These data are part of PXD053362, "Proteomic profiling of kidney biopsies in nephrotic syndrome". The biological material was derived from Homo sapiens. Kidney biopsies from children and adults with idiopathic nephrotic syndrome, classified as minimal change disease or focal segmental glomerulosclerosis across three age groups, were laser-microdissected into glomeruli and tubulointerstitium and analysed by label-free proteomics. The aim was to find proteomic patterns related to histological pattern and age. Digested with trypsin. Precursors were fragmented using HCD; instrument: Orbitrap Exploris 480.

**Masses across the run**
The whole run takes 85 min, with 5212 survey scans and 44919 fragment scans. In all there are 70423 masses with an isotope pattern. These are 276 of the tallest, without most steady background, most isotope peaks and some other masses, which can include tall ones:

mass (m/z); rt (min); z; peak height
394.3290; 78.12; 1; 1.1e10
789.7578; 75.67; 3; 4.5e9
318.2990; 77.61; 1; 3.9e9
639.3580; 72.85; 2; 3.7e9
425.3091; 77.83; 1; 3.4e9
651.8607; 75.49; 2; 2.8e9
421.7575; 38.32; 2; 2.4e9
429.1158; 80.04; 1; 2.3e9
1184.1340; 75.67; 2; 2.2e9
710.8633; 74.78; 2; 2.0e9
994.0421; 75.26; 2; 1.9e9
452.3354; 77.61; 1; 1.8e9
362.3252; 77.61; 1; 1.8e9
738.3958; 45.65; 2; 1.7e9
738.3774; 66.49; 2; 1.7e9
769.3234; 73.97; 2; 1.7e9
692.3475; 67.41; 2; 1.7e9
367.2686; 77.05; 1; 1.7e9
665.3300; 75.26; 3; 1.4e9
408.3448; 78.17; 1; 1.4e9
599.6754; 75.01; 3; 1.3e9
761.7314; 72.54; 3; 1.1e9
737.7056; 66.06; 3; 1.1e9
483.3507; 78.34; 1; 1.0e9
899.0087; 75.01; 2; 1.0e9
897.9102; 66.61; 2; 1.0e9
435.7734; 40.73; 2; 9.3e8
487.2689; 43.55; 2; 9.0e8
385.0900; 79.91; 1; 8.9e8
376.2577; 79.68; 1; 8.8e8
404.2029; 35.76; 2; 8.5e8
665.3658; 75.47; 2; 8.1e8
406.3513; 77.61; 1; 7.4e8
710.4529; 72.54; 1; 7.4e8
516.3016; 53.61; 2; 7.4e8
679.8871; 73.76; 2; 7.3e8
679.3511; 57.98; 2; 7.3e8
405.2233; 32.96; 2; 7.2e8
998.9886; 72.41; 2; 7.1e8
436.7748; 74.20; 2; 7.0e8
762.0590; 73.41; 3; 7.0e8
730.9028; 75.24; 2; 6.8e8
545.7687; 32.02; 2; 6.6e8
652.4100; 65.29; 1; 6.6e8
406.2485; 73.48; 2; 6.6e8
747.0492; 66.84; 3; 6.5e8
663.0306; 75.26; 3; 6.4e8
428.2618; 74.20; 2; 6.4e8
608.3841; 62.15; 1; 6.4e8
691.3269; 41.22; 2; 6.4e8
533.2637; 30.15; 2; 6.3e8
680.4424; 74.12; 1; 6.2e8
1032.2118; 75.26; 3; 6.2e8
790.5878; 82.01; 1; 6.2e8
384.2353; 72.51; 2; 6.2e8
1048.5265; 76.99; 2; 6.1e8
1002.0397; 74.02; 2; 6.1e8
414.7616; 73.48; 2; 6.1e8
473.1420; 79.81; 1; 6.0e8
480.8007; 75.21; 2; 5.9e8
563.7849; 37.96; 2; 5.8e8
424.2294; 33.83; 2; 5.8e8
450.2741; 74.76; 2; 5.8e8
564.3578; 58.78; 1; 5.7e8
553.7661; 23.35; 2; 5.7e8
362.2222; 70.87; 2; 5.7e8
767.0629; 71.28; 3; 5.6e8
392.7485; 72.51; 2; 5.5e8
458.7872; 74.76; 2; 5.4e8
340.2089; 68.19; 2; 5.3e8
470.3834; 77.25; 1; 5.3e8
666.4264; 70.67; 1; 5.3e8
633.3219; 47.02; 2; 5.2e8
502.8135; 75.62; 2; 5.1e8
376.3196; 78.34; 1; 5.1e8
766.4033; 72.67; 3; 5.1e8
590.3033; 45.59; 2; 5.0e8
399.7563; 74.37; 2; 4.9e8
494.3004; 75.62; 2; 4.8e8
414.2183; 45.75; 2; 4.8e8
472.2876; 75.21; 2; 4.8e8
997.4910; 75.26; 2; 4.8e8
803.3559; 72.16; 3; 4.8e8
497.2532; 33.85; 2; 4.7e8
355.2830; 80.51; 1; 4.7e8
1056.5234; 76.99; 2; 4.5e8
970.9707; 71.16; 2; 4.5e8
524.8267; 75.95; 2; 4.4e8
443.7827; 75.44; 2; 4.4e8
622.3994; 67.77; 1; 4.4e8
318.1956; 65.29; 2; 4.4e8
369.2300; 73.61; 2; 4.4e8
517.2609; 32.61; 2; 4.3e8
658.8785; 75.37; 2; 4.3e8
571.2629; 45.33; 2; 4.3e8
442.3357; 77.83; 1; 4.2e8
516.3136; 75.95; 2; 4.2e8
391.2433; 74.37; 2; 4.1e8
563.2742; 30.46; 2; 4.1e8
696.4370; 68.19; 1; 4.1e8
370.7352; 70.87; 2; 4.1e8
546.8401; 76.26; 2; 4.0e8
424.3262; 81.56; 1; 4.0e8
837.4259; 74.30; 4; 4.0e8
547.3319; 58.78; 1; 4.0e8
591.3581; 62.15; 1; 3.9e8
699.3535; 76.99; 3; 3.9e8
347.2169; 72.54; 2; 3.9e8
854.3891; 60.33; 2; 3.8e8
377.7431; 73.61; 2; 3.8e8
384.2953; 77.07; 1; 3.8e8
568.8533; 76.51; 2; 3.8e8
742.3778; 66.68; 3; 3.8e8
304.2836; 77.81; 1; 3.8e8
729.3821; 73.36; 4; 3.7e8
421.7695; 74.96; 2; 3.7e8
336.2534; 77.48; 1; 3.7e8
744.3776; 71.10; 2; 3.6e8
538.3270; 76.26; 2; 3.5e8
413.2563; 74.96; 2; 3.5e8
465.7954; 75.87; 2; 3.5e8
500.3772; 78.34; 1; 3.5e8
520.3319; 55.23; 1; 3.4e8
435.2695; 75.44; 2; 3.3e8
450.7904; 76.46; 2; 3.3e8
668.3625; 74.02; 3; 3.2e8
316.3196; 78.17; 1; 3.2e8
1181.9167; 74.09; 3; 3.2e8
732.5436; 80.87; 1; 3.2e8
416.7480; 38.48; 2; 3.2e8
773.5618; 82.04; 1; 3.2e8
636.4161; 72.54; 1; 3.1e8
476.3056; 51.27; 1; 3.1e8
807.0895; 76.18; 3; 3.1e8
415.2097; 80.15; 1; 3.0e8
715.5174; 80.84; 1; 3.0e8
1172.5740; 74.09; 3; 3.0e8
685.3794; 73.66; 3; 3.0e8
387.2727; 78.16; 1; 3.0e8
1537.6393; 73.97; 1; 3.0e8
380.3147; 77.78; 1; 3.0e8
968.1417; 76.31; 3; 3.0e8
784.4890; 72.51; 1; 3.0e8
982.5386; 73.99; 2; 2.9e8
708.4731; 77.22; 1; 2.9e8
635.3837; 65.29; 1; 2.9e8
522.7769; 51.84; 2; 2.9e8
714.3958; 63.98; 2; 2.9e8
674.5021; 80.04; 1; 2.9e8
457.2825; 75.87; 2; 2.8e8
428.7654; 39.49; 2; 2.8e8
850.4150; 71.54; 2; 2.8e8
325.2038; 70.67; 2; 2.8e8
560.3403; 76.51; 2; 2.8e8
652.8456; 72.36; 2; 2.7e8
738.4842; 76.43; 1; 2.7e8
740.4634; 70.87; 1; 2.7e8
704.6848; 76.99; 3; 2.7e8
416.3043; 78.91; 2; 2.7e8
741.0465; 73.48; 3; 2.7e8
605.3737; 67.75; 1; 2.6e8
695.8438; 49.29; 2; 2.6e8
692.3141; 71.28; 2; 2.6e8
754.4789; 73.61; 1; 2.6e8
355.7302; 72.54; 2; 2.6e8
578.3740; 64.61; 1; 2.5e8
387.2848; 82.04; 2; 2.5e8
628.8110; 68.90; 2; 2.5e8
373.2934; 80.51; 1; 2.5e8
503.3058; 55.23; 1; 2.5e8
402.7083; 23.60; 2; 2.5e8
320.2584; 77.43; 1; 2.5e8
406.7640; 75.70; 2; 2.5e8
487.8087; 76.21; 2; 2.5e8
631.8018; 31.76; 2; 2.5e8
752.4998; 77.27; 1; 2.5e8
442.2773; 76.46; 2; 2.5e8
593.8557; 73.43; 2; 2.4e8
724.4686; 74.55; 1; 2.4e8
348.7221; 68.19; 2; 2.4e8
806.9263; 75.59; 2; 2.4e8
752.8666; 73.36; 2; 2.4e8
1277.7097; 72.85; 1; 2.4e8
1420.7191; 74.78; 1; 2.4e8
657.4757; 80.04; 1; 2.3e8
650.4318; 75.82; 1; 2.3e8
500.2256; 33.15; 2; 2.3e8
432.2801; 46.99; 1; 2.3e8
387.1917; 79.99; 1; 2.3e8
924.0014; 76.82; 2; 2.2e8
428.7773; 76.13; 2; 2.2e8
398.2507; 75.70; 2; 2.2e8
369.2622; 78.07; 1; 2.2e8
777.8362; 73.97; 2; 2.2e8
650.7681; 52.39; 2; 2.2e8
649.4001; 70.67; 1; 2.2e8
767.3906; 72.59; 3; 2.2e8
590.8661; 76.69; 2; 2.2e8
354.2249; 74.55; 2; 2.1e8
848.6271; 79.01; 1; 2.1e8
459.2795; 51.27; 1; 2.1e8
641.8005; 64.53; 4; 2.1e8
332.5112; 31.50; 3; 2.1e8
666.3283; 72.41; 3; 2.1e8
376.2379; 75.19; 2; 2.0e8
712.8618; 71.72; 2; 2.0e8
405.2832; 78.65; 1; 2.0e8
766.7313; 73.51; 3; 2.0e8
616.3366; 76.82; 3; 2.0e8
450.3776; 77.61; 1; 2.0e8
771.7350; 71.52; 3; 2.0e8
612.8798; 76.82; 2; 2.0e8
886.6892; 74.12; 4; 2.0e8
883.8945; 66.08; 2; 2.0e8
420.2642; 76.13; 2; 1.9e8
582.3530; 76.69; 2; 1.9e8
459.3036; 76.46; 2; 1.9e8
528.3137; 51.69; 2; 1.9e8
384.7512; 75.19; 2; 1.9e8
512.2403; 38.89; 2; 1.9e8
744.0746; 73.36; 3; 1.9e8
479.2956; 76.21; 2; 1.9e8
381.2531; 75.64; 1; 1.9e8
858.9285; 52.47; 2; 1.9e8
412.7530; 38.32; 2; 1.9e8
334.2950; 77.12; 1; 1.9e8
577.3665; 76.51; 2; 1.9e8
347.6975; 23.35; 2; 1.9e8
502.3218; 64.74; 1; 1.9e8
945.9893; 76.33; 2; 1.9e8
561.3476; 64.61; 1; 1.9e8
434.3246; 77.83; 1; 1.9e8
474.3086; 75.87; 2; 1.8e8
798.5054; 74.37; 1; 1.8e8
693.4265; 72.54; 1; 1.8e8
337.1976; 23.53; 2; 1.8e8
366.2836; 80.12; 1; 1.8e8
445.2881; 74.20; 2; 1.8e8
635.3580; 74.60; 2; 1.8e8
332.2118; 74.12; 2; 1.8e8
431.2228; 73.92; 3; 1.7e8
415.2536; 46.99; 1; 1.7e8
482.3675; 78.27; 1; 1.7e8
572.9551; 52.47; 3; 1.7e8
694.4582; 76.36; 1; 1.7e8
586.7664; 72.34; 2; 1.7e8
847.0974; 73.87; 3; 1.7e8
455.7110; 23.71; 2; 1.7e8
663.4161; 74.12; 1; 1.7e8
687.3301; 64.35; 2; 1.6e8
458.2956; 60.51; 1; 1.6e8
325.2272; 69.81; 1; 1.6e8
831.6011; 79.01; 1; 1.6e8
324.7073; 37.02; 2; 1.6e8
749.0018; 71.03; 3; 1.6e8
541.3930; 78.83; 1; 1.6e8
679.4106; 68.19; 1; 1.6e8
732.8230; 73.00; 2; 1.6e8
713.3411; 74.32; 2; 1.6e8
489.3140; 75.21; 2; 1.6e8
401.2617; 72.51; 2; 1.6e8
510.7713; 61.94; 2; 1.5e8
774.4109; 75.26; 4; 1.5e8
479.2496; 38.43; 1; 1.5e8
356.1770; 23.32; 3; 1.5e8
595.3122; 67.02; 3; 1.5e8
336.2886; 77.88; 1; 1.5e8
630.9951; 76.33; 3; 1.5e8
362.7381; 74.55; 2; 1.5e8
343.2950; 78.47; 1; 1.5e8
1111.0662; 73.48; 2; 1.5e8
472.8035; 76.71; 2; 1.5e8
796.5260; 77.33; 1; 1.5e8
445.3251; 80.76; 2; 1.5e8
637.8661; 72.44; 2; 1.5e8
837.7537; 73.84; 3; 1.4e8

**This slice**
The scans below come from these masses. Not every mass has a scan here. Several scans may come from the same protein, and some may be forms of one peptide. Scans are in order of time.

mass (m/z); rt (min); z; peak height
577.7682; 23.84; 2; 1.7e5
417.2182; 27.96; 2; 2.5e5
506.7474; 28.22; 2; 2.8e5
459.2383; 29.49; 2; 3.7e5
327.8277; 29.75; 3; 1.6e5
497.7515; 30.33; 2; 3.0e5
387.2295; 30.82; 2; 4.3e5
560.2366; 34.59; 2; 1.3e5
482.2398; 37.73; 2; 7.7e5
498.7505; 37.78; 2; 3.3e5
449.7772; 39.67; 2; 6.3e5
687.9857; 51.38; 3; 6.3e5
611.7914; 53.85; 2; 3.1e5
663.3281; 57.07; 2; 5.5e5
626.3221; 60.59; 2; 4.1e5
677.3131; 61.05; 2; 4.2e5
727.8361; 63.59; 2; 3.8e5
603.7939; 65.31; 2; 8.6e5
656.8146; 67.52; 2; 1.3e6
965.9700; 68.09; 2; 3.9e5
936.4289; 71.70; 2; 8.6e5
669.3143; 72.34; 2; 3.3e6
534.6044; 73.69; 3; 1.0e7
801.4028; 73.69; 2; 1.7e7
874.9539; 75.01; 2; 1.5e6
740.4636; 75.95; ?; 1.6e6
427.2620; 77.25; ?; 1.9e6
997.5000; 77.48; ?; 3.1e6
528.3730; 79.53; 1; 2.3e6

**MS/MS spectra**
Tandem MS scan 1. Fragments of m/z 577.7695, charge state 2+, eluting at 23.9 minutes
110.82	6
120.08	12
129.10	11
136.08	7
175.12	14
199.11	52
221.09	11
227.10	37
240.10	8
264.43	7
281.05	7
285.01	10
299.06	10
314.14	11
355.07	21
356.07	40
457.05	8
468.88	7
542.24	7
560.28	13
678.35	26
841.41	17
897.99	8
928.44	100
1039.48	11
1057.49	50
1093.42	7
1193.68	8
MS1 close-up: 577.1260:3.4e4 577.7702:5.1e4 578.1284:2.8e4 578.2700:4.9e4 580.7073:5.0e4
Match: PESYTTEATR
Estimated confidence: 99%
Annotation: 136.08 imm. Y | 175.12 y1 | 199.11 a2 | 227.10 b2 | 314.14 b3 | 678.35 y6 | 841.41 y7 | 928.44 y8 | 1039.48 y9-18 | 1057.49 y9

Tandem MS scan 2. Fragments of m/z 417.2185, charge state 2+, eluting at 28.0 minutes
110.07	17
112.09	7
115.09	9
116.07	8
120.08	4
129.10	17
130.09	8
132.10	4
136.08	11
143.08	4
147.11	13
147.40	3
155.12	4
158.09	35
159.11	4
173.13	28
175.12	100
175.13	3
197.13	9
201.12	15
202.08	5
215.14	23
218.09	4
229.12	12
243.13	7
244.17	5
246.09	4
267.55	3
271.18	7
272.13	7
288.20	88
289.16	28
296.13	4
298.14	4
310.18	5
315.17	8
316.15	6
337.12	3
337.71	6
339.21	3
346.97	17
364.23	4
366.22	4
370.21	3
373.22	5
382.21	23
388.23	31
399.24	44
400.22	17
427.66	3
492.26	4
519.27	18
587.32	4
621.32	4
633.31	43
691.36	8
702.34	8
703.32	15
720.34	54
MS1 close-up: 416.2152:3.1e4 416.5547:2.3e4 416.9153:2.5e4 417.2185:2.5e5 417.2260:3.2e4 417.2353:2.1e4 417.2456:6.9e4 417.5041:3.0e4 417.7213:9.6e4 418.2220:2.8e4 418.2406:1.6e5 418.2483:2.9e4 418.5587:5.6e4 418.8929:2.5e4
Match: LSNMVGGR
Estimated confidence: 99%
Annotation: 112.09 imm. R-17 | 158.09 y1-17 | 173.13 a2 | 175.12 y1 | 201.12 b2 | 202.08 int(SN) | 218.09 int(NM-28) | 246.09 int(NM) | 272.13 y3-17 | 289.16 y3 | 298.14 b3-17 | 315.17 b3 | 388.23 y4 | 519.27 y5 | 633.31 y6 | 702.34 y7-18 | 703.32 y7-17 | 720.34 y7

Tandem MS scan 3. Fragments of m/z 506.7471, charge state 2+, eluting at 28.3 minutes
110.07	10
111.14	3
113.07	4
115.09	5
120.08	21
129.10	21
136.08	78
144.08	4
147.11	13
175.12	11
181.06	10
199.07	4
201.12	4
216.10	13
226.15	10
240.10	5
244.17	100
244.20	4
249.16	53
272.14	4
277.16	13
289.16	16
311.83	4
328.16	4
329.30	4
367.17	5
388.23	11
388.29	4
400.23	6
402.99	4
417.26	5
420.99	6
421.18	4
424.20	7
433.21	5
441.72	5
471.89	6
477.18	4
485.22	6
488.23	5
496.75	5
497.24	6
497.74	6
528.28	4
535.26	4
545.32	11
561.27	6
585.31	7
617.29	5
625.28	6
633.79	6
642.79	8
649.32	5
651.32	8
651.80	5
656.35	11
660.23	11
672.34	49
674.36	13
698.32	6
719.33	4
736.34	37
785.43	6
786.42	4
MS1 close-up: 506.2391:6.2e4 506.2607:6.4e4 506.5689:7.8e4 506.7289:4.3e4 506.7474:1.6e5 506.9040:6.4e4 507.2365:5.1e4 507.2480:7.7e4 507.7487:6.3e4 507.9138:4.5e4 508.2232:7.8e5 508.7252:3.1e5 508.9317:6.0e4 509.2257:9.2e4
Relative to scan 2, this peptide measures about 179.06 Da heavier. The peaks in common include that scan's y1, y3 and y4.
Match: YLSNM(ox)VGGR
Estimated confidence: 99%
Annotation: 136.08 imm. Y | 175.12 y1 | 249.16 a2 | 272.14 y3-17 | 277.16 b2 | 289.16 y3 | 388.23 y4 | 497.74 precursor-18^2 | 535.26 y5 | 585.31 y6-64 | 649.32 y6 | 672.34 y7-64 | 736.34 y7 | 785.43 y8-64

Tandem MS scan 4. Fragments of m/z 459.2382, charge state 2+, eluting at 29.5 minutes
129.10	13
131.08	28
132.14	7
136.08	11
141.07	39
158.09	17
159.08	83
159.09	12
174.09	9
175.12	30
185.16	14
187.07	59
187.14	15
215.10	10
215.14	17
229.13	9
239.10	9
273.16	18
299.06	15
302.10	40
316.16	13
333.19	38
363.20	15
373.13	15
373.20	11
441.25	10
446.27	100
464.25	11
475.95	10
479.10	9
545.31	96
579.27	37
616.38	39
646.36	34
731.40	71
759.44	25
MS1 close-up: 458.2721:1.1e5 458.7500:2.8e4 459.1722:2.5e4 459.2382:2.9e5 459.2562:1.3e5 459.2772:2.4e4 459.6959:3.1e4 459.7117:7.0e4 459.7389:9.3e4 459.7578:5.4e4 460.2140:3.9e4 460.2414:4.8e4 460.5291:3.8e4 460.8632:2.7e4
Match: GEDAVISAR
Estimated confidence: 99%
Annotation: 158.09 y1-17 | 159.08 a2 | 175.12 y1 | 187.07 b2 | 229.13 y2-17 | 302.10 b3 | 316.16 y3-17 | 333.19 y3 | 373.13 b4 | 446.27 y4 | 616.38 y6 | 731.40 y7

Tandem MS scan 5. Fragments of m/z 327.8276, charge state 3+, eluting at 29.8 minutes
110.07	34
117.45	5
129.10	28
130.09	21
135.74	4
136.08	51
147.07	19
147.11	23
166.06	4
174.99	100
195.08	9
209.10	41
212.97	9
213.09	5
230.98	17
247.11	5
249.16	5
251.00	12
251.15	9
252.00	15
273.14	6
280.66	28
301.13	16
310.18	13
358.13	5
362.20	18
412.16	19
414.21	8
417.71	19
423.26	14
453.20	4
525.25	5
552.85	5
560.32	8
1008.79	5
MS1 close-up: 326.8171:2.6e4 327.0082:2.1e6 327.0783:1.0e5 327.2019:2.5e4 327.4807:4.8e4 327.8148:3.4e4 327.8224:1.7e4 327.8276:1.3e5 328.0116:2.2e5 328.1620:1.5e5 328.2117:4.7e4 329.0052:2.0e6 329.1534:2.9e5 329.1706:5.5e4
Match: EEYHLYK
Estimated confidence: 99%
Annotation: 110.07 imm. H | 129.10 y1-18 | 130.09 y1-17 | 136.08 imm. Y | 147.11 y1 | 280.66 y4^2 | 310.18 y2 | 362.20 y5^2 | 414.21 int(YHL) | 417.71 y6-18^2 | 423.26 y3 | 560.32 y4

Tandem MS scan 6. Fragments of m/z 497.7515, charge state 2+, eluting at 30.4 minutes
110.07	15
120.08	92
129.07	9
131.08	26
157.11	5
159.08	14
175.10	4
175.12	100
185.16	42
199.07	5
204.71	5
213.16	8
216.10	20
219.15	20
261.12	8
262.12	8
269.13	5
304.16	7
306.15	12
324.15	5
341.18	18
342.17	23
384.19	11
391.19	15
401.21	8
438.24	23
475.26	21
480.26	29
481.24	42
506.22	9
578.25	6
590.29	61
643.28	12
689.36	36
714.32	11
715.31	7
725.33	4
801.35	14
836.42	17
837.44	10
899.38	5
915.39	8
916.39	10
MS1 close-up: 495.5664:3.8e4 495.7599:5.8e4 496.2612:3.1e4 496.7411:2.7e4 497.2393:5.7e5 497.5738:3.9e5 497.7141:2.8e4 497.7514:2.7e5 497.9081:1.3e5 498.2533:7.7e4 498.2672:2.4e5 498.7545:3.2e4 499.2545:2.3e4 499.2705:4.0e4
Match: SAFVDTAQR
Estimated confidence: 99%
Annotation: 120.08 imm. F | 131.08 a2 | 157.11 y1-18 | 159.08 b2 | 175.12 y1 | 306.15 b3 | 475.26 y4 | 590.29 y5 | 689.36 y6 | 836.42 y7

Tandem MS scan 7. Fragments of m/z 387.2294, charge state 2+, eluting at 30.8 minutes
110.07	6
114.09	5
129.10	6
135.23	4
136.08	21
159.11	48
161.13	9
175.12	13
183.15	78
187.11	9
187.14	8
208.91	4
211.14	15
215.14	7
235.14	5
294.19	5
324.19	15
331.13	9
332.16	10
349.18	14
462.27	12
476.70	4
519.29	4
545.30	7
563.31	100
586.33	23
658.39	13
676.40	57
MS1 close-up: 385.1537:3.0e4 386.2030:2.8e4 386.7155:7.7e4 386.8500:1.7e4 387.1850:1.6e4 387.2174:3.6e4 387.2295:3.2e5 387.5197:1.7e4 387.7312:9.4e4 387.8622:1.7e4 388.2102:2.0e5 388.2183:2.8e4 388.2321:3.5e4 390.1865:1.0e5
Match: PLTLSSR
Estimated confidence: 99%
Annotation: 175.12 y1 | 183.15 a2 | 187.14 int(LT-28) | 211.14 b2 | 215.14 int(LT) | 294.19 b3-18 | 332.16 y3-17 | 349.18 y3 | 462.27 y4 | 545.30 y5-18 | 563.31 y5 | 658.39 y6-18 | 676.40 y6

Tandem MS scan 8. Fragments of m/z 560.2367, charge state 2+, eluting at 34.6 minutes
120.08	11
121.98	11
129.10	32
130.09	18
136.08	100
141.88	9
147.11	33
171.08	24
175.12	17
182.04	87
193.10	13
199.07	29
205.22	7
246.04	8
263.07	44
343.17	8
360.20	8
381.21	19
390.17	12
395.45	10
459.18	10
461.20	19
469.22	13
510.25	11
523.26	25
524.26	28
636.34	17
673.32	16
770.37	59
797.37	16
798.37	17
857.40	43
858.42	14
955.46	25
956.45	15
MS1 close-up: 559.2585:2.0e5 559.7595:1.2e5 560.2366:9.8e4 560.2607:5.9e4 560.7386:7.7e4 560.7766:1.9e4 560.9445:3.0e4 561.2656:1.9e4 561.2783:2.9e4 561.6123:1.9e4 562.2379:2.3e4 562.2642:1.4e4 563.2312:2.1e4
Match: DM(ox)SPYEAYK
Estimated confidence: 99%
Annotation: 129.10 y1-18 | 130.09 y1-17 | 136.08 imm. Y | 147.11 y1 | 199.07 b2-64 | 263.07 b2 | 381.21 y3 | 390.17 int(PYE) | 461.20 int(PYEA) | 510.25 y4 | 673.32 y5 | 770.37 y6 | 857.40 y7

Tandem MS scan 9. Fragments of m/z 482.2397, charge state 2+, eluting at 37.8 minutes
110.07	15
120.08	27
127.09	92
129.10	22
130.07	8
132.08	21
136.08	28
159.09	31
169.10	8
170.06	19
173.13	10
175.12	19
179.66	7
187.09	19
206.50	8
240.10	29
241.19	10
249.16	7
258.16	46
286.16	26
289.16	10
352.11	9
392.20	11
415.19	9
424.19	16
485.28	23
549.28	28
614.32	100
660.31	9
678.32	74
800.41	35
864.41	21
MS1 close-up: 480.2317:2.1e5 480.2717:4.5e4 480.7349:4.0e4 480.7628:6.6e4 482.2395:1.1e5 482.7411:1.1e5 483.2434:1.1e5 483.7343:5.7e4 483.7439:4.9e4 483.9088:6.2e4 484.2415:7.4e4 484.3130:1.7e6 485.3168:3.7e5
Match: VWEM(ox)LNR
Estimated confidence: 99%
Annotation: 159.09 imm. W | 175.12 y1 | 258.16 a2 | 286.16 b2 | 289.16 y2 | 424.19 y6-17^2 | 485.28 y4-64 | 549.28 y4 | 614.32 y5-64 | 660.31 y5-18 | 678.32 y5 | 800.41 y6-64 | 864.41 y6

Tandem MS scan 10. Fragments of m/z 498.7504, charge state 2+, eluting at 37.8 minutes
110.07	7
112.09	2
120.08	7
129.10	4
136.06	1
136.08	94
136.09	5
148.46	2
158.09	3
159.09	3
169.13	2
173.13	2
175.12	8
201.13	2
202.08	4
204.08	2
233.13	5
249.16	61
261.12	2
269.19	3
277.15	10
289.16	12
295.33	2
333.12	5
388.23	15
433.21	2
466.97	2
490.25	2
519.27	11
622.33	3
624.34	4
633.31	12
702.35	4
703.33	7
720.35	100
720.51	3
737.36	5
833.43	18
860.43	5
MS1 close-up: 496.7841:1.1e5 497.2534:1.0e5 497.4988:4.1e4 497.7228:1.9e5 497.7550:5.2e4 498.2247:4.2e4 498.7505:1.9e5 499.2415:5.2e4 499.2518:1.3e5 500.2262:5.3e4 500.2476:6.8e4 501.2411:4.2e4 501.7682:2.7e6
Against scan 3, the neutral mass is about 15.99 Da lighter. Recurring here: scan 3's b2, y1, y3 and y4. Moved by the same mass: that scan's y5 to 519.27, y7 to 720.35.
Match: YLSNMVGGR
Estimated confidence: 99%
Annotation: 112.09 imm. R-17 | 136.08 imm. Y | 158.09 y1-17 | 173.13 int(LS-28) | 175.12 y1 | 201.13 int(LS) | 202.08 int(SN) | 249.16 a2 | 277.15 b2 | 289.16 y3 | 333.12 int(SNM) | 388.23 y4 | 519.27 y5 | 633.31 y6 | 720.35 y7 | 833.43 y8

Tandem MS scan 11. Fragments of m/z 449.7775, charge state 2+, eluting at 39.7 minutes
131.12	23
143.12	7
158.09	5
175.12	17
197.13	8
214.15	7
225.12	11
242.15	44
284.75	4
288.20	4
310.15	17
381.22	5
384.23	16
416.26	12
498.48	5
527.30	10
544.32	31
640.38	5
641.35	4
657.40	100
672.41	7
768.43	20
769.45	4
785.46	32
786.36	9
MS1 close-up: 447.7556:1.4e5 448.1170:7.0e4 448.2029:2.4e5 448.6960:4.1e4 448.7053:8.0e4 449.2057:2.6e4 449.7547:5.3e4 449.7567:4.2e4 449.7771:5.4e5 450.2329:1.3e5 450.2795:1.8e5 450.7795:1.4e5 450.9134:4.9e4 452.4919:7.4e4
Match: IQIQQLR
Estimated confidence: 99%
Annotation: 158.09 y1-17 | 175.12 y1 | 214.15 a2 | 225.12 b2-17 | 242.15 b2 | 288.20 y2 | 416.26 y3 | 527.30 y4-17 | 544.32 y4 | 640.38 y5-17 | 657.40 y5 | 768.43 y6-17 | 785.46 y6

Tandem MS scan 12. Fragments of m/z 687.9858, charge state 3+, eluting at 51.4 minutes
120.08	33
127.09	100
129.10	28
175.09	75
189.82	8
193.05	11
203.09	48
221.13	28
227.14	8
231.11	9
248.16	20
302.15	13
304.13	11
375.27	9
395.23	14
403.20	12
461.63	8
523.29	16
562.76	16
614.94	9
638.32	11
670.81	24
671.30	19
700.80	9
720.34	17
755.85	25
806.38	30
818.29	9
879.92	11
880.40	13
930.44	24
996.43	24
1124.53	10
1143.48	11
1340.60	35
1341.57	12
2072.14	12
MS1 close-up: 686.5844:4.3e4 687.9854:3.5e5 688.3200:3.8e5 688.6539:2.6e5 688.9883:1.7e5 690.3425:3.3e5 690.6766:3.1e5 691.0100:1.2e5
Match: AMTFTAVSEKDDQDGAFTK
Estimated confidence: 99%
Annotation: 120.08 imm. F | 129.10 y1-18 | 175.09 a2 | 203.09 b2 | 248.16 y2 | 304.13 b3 | 395.23 y3 | 523.29 y5 | 562.76 y10^2 | 638.32 y6 | 670.81 y12^2 | 720.34 y13^2 | 755.85 y14^2 | 806.38 y15^2 | 879.92 y16^2 | 930.44 y17^2 | 996.43 y9 | 1124.53 y10 | 1340.60 y12

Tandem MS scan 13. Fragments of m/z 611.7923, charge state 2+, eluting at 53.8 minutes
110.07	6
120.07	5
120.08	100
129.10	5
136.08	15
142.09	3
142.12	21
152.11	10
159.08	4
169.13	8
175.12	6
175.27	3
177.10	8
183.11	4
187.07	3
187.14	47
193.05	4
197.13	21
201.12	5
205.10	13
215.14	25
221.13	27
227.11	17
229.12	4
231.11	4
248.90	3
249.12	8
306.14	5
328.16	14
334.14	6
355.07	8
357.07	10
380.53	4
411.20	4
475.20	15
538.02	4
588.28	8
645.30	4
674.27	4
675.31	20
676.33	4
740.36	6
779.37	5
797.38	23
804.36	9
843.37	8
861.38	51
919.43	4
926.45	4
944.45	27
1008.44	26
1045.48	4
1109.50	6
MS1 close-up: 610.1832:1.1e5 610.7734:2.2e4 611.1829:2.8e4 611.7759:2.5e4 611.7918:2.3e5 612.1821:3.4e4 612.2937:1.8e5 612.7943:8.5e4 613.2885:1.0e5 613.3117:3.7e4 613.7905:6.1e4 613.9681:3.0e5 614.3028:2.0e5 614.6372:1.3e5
Match: LTFGESLM(ox)THA
Estimated confidence: 99%
Annotation: 110.07 imm. H | 120.08 imm. F | 159.08 int(GE-28) | 177.10 int(FG-28) | 183.11 int(SL-18) | 187.07 int(GE) | 187.14 a2 | 197.13 b2-18 | 201.12 int(SL) | 205.10 int(FG) | 215.14 b2 | 221.13 int(TF-28) | 227.11 y2 | 231.11 int(TF-18) | 249.12 int(TF) | 306.14 int(TFG) | 328.16 y3 | 334.14 int(FGE) | 411.20 y4-64 | 475.20 y4 | 588.28 y5 | 675.31 y6 | 740.36 y7-64 | 797.38 y8-64 | 804.36 y7 | 843.37 y8-18 | 861.38 y8 | 944.45 y9-64 | 1008.44 y9 | 1109.50 y10

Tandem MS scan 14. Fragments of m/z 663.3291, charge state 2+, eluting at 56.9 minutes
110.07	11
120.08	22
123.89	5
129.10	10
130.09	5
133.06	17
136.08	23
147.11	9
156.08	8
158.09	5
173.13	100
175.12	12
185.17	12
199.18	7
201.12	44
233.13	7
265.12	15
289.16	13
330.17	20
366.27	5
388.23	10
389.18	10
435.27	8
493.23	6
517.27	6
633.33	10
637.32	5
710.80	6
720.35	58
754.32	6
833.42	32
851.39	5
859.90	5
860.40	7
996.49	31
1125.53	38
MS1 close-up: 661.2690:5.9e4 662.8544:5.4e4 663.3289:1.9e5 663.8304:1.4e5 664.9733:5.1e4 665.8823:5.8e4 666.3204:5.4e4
Compared with scan 10, this peptide measures about 329.16 Da heavier. The peaks in common include scan 10's y1, y3, y4, y6, y7 and y8.
Match: TVEYLSNMVGGR
Estimated confidence: 99%
Annotation: 136.08 imm. Y | 158.09 y1-17 | 173.13 a2 | 175.12 y1 | 201.12 b2 | 289.16 y3 | 330.17 b3 | 388.23 y4 | 493.23 b4 | 633.33 y6 | 720.35 y7 | 833.42 y8 | 996.49 y9 | 1125.53 y10

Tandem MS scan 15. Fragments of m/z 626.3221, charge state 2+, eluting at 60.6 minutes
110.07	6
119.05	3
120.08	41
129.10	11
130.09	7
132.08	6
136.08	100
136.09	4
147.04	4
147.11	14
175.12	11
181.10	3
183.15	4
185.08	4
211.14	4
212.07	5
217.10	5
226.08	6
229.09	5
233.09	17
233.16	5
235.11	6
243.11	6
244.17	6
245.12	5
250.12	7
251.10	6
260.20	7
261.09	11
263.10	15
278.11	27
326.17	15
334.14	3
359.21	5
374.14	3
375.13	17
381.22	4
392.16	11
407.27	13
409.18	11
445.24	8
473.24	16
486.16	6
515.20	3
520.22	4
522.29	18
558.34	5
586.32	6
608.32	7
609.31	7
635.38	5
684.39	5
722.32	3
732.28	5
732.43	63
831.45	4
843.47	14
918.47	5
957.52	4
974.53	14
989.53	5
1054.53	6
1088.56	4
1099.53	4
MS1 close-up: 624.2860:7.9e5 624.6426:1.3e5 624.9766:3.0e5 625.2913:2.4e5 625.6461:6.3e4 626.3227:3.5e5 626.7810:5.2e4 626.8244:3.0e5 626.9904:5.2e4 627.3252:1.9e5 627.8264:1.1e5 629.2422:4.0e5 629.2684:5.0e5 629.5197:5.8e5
Match: YNNQPIDFLK
Estimated confidence: 99%
Annotation: 120.08 imm. F | 129.10 y1-18 | 130.09 y1-17 | 136.08 imm. Y | 147.11 y1 | 183.15 int(PI-28) | 211.14 int(PI) | 229.09 int(NN) | 235.11 int(DF-28) | 243.11 int(NQ) | 250.12 a2 | 260.20 y2 | 261.09 b2-17 | 263.10 int(DF) | 278.11 b2 | 326.17 int(PID) | 375.13 b3-17 | 392.16 b3 | 407.27 y3 | 473.24 int(PIDF) | 520.22 b4 | 522.29 y4 | 586.32 int(PIDFL) | 635.38 y5 | 732.43 y6 | 843.47 y7-17 | 957.52 y8-17 | 974.53 y8 | 1088.56 y9

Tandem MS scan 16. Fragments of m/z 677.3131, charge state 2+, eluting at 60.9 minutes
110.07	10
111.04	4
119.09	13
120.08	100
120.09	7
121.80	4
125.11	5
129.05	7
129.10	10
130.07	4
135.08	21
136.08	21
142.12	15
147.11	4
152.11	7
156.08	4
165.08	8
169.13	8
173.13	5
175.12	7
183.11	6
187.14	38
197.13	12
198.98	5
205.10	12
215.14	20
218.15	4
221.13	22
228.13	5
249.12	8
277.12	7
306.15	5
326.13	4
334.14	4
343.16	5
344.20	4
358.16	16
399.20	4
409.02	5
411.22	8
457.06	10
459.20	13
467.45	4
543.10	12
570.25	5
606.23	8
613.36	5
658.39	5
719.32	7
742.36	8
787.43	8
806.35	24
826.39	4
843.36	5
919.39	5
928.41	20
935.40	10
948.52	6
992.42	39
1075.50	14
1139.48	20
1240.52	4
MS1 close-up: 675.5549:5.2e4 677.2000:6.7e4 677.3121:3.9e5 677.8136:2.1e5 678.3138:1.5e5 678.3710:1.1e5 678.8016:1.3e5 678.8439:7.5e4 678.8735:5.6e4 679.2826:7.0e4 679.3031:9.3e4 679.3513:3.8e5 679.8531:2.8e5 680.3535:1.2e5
Relative to scan 13, the neutral mass is about 131.04 Da heavier. The peaks in common include scan 13's b2. Shifted by that mass: that scan's y2 to 358.16 (y3 here), y3 to 459.20 (y4 here), y4 to 606.23 (y5 here), y5 to 719.32 (y6 here), y6 to 806.35 (y7 here).
Match: LTFGESLM(ox)THAM
Estimated confidence: 99%
Annotation: 110.07 imm. H | 120.08 imm. F | 187.14 a2 | 197.13 b2-18 | 205.10 int(FG) | 215.14 b2 | 221.13 int(TF-28) | 249.12 int(TF) | 306.15 int(TFG) | 334.14 int(FGE) | 344.20 b3-18 | 358.16 y3 | 459.20 y4 | 570.25 y10^2 | 606.23 y5 | 719.32 y6 | 742.36 y7-64 | 806.35 y7 | 935.40 y8 | 992.42 y9 | 1075.50 y10-64 | 1139.48 y10 | 1240.52 y11

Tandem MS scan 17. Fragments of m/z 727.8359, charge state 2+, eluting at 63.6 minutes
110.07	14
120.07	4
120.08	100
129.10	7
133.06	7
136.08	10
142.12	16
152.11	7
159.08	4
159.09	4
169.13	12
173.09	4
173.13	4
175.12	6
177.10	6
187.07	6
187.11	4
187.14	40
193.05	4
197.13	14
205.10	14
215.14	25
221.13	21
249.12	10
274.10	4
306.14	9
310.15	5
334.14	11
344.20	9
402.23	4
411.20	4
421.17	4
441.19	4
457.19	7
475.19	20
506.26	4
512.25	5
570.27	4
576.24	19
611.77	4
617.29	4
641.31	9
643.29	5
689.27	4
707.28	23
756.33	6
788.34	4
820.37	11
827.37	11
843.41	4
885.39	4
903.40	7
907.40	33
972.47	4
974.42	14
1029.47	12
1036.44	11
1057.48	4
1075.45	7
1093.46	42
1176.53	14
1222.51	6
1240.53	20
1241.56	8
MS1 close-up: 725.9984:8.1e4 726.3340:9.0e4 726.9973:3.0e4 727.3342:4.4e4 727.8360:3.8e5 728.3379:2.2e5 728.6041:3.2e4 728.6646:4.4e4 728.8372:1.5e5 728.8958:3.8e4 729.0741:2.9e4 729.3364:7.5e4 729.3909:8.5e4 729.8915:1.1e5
Compared with scan 16, this peptide measures about 101.05 Da heavier. Shared peaks include that scan's b2. Moved by the same mass: scan 16's y5 to 707.28 (y6 here), y6 to 820.37 (y7 here), y7 to 907.40 (y8 here), y8 to 1036.44 (y9 here), y9 to 1093.46 (y10 here).
Match: LTFGESLMTHAM(ox)T
Estimated confidence: 95%
Annotation: 110.07 imm. H | 120.08 imm. F | 159.08 int(GE-28) | 177.10 int(FG-28) | 187.07 int(GE) | 187.14 a2 | 197.13 b2-18 | 205.10 int(FG) | 215.14 b2 | 221.13 int(TF-28) | 249.12 int(TF) | 274.10 int(GES) | 306.14 int(TFG) | 310.15 int(THA) | 334.14 int(FGE) | 344.20 b3-18 | 411.20 y4-64 | 421.17 int(FGES) | 441.19 int(MTHA) | 457.19 y4-18 | 475.19 y4 | 512.25 y5-64 | 576.24 y5 | 611.77 y11-18^2 | 617.29 b6-18 | 689.27 y6-18 | 707.28 y6 | 820.37 y7 | 843.41 y8-64 | 907.40 y8 | 1036.44 y9 | 1075.45 y10-18 | 1093.46 y10 | 1176.53 y11-64 | 1222.51 y11-18 | 1240.53 y11

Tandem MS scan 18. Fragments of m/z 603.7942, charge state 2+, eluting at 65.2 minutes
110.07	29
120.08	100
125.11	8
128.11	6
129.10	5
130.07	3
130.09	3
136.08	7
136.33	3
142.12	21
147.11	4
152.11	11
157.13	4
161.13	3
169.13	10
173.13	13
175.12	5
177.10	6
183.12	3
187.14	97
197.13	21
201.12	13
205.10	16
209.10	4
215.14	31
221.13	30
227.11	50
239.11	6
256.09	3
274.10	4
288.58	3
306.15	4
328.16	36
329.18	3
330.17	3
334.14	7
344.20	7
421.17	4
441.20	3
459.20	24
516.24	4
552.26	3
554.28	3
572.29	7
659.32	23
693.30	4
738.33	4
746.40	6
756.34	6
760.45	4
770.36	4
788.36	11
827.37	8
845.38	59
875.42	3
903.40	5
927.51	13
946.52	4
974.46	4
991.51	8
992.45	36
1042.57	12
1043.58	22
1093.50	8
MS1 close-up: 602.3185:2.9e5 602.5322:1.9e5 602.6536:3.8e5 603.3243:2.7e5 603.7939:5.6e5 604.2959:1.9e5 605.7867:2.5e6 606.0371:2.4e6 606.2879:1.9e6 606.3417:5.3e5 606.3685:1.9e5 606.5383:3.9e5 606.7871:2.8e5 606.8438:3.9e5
Compared with scan 13, the neutral mass is about 16.00 Da lighter. Shared peaks include scan 13's b2, y2 and y3. Shifted by that mass: scan 13's y4 to 459.20, y5 to 572.29, y6 to 659.32, y7 to 788.36, y8 to 845.38.
Match: LTFGESLMTHA
Estimated confidence: 99%
Annotation: 110.07 imm. H | 120.08 imm. F | 173.13 int(SL-28) | 177.10 int(FG-28) | 187.14 a2 | 197.13 b2-18 | 201.12 int(SL) | 205.10 int(FG) | 209.10 y2-18 | 215.14 b2 | 227.11 y2 | 239.11 int(TH) | 256.09 int(GES-18) | 274.10 int(GES) | 306.15 int(TFG) | 328.16 y3 | 334.14 int(FGE) | 344.20 b3-18 | 421.17 int(FGES) | 441.20 y4-18 | 459.20 y4 | 554.28 y5-18 | 572.29 y5 | 659.32 y6 | 770.36 y7-18 | 788.36 y7 | 827.37 y8-18 | 845.38 y8 | 992.45 y9 | 1093.50 y10

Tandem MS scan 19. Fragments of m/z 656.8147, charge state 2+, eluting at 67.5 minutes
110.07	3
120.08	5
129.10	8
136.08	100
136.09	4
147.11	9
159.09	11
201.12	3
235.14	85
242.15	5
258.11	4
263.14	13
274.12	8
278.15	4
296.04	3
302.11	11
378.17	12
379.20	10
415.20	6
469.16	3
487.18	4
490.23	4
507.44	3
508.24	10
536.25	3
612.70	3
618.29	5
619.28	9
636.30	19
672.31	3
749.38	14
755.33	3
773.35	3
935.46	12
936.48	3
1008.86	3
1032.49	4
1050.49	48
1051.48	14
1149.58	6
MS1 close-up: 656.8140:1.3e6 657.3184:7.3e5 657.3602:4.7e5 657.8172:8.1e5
Match: YVDWIQETMK
Estimated confidence: 99%
Annotation: 129.10 y1-18 | 136.08 imm. Y | 147.11 y1 | 159.09 imm. W | 235.14 a2 | 242.15 int(IQ) | 258.11 int(QE) | 263.14 b2 | 274.12 int(DW-28) | 278.15 y2 | 302.11 int(DW) | 378.17 b3 | 379.20 y3 | 415.20 int(DWI) | 490.23 y4-18 | 508.24 y4 | 618.29 y5-18 | 619.28 y5-17 | 636.30 y5 | 749.38 y6 | 935.46 y7 | 1032.49 y8-18 | 1050.49 y8 | 1149.58 y9

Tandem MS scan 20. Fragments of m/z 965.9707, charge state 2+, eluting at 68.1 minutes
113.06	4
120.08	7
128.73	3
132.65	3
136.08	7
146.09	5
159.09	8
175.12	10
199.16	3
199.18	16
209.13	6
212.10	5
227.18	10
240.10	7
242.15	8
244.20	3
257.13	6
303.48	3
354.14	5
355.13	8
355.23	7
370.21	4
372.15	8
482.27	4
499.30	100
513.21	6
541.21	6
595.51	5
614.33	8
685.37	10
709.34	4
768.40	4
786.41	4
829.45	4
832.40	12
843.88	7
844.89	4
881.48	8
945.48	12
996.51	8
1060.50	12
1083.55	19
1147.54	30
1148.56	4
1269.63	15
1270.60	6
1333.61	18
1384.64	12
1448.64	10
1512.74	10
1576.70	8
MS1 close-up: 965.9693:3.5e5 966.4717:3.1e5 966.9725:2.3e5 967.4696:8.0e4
Match: ILQQDWSDLM(ox)ADPAGVR
Estimated confidence: 99%
Annotation: 159.09 imm. W | 175.12 y1 | 199.18 a2 | 227.18 b2 | 242.15 int(LQ) | 257.13 int(QQ) | 355.23 b3 | 372.15 int(QQD) | 482.27 y5-17 | 499.30 y5 | 614.33 y6 | 685.37 y7 | 768.40 y8-64 | 832.40 y8 | 843.88 y15-18^2 | 881.48 y9-64 | 945.48 y9 | 996.51 y10-64 | 1060.50 y10 | 1083.55 y11-64 | 1147.54 y11 | 1333.61 y12 | 1384.64 y13-64 | 1448.64 y13 | 1576.70 y14

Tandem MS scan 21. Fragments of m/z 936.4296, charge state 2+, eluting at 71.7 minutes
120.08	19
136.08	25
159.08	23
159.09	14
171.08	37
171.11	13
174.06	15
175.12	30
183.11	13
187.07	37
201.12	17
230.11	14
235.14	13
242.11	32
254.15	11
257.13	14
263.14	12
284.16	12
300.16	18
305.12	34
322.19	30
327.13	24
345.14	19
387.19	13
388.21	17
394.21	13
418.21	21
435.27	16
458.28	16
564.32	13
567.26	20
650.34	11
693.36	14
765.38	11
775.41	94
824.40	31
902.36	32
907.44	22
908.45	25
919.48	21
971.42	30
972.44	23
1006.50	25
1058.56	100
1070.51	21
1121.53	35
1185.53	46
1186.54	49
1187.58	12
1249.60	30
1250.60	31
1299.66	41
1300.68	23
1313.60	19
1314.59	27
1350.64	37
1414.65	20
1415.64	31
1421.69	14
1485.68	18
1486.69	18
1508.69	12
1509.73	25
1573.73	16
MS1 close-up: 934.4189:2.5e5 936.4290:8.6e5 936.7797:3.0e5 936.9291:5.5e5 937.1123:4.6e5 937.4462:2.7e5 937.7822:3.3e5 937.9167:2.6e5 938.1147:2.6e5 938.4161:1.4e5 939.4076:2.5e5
Match: GEISATQDVM(ox)MEEIFR
Estimated confidence: 95%
Annotation: 120.08 imm. F | 159.08 a2 | 175.12 y1 | 187.07 b2 | 300.16 b3 | 322.19 y2 | 327.13 int(TQD-18) | 345.14 int(TQD) | 387.19 b4 | 435.27 y3 | 564.32 y4 | 693.36 y5 | 824.40 y6 | 907.44 y7-64 | 908.45 y7-64 isotope | 971.42 y7 | 1006.50 y8-64 | 1070.51 y8 | 1121.53 y9-64 | 1185.53 y9 | 1186.54 y9 isotope | 1249.60 y10-64 | 1250.60 y10-64 isotope | 1313.60 y10 | 1350.64 y11-64 | 1414.65 y11 | 1485.68 y12

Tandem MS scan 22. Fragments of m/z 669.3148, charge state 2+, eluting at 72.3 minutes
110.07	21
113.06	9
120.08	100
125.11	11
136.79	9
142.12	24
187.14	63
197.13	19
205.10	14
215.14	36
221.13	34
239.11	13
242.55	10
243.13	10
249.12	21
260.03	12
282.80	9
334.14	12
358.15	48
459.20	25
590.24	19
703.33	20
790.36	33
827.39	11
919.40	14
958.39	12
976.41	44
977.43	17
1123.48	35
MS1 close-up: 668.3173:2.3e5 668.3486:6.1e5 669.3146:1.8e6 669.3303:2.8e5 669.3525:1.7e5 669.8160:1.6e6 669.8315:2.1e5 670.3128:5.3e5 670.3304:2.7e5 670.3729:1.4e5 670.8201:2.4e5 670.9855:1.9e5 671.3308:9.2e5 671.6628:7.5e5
Against scan 16, this peptide measures about 16.00 Da lighter. Shared peaks include that scan's b2, y3 and y4. Shifted by that mass: that scan's y5 to 590.24, y6 to 703.33, y7 to 790.36, y8 to 919.40, y9 to 976.41.
Match: LTFGESLMTHAM
Estimated confidence: 99%
Annotation: 110.07 imm. H | 120.08 imm. F | 187.14 a2 | 197.13 b2-18 | 205.10 int(FG) | 215.14 b2 | 221.13 int(TF-28) | 239.11 int(TH) | 249.12 int(TF) | 358.15 y3 | 459.20 y4 | 590.24 y5 | 703.33 y6 | 790.36 y7 | 919.40 y8 | 976.41 y9 | 1123.48 y10

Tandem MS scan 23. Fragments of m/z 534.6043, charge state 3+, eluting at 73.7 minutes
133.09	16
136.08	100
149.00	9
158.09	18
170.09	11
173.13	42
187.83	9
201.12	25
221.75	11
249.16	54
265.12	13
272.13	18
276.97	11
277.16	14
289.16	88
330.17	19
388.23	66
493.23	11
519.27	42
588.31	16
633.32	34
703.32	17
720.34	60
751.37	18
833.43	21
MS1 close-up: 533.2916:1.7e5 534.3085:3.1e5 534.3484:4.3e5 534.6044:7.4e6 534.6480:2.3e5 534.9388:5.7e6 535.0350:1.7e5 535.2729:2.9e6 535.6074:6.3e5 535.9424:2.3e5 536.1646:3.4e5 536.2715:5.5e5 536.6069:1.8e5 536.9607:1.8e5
Compared with scan 14, this peptide measures about 276.15 Da heavier. Recurring here: scan 14's y3, y4, y6, y7 and y8.
Match: LYTVEYLSNMVGGR
Estimated confidence: 99%
Annotation: 136.08 imm. Y | 158.09 y1-17 | 173.13 int(TV-28) | 201.12 int(TV) | 249.16 a2 | 265.12 int(YT) | 272.13 y3-17 | 277.16 b2 | 289.16 y3 | 330.17 int(TVE) | 388.23 y4 | 493.23 int(YTVE) | 519.27 y5 | 588.31 b5-18 | 633.32 y6 | 703.32 y7-17 | 720.34 y7 | 751.37 b6-18 | 833.43 y8

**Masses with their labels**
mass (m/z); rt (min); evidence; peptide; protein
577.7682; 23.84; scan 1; PESYTTEATR; BLMH
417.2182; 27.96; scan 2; LSNMVGGR; BLMH
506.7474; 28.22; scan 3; YLSNM(ox)VGGR; BLMH
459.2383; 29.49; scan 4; GEDAVISAR; EVPL
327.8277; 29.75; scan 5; EEYHLYK; EVPL
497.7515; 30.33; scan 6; SAFVDTAQR; BLMH
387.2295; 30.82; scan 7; PLTLSSR; KLK11
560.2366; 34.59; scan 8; DM(ox)SPYEAYK; EVPL
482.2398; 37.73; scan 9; VWEM(ox)LNR; EVPL
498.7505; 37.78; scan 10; YLSNMVGGR; BLMH
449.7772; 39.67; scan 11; IQIQQLR; EVPL
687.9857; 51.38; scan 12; AMTFTAVSEKDDQDGAFTK; BLMH
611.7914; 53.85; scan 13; LTFGESLM(ox)THA; BLMH
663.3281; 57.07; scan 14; TVEYLSNMVGGR; BLMH
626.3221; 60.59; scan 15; YNNQPIDFLK; BLMH
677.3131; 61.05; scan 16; LTFGESLM(ox)THAM; BLMH
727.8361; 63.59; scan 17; LTFGESLMTHAM(ox)T; BLMH
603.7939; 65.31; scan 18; LTFGESLMTHA; BLMH
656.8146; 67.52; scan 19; YVDWIQETMK; KLK11
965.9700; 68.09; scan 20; ILQQDWSDLM(ox)ADPAGVR; EVPL (or a close relative)
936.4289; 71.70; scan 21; GEISATQDVM(ox)MEEIFR; BLMH
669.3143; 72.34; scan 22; LTFGESLMTHAM; BLMH
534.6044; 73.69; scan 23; LYTVEYLSNMVGGR; BLMH
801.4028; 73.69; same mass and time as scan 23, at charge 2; LYTVEYLSNMVGGR; BLMH
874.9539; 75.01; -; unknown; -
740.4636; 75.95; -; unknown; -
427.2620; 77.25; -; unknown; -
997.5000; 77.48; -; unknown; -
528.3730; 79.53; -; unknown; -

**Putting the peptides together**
- Scans 1, 2, 3, 6, 10, 12, 13, 14, 15, 16, 17, 18, 21, 22 and 23: 12 peptides of Bleomycin hydrolase (BLMH, Q13867). These scans cover residues 116-124, 166-175, 203-218, 283-296, 300-309 and 363-391 of its 455 residues.
- Scans 4, 5, 8, 9, 11 and 20: 6 peptides of Envoplakin (EVPL, Q92817). These scans cover residues 249-265, 1037-1052, 1539-1545, 1696-1704 and 1761-1767 of its 2033 residues. 1 of the peptides could also come from a close relative.
- Scans 7 and 19: 2 peptides of Kallikrein-11 (KLK11, Q9UBX7). These scans cover residues 160-166 and 271-280 of its 282 residues.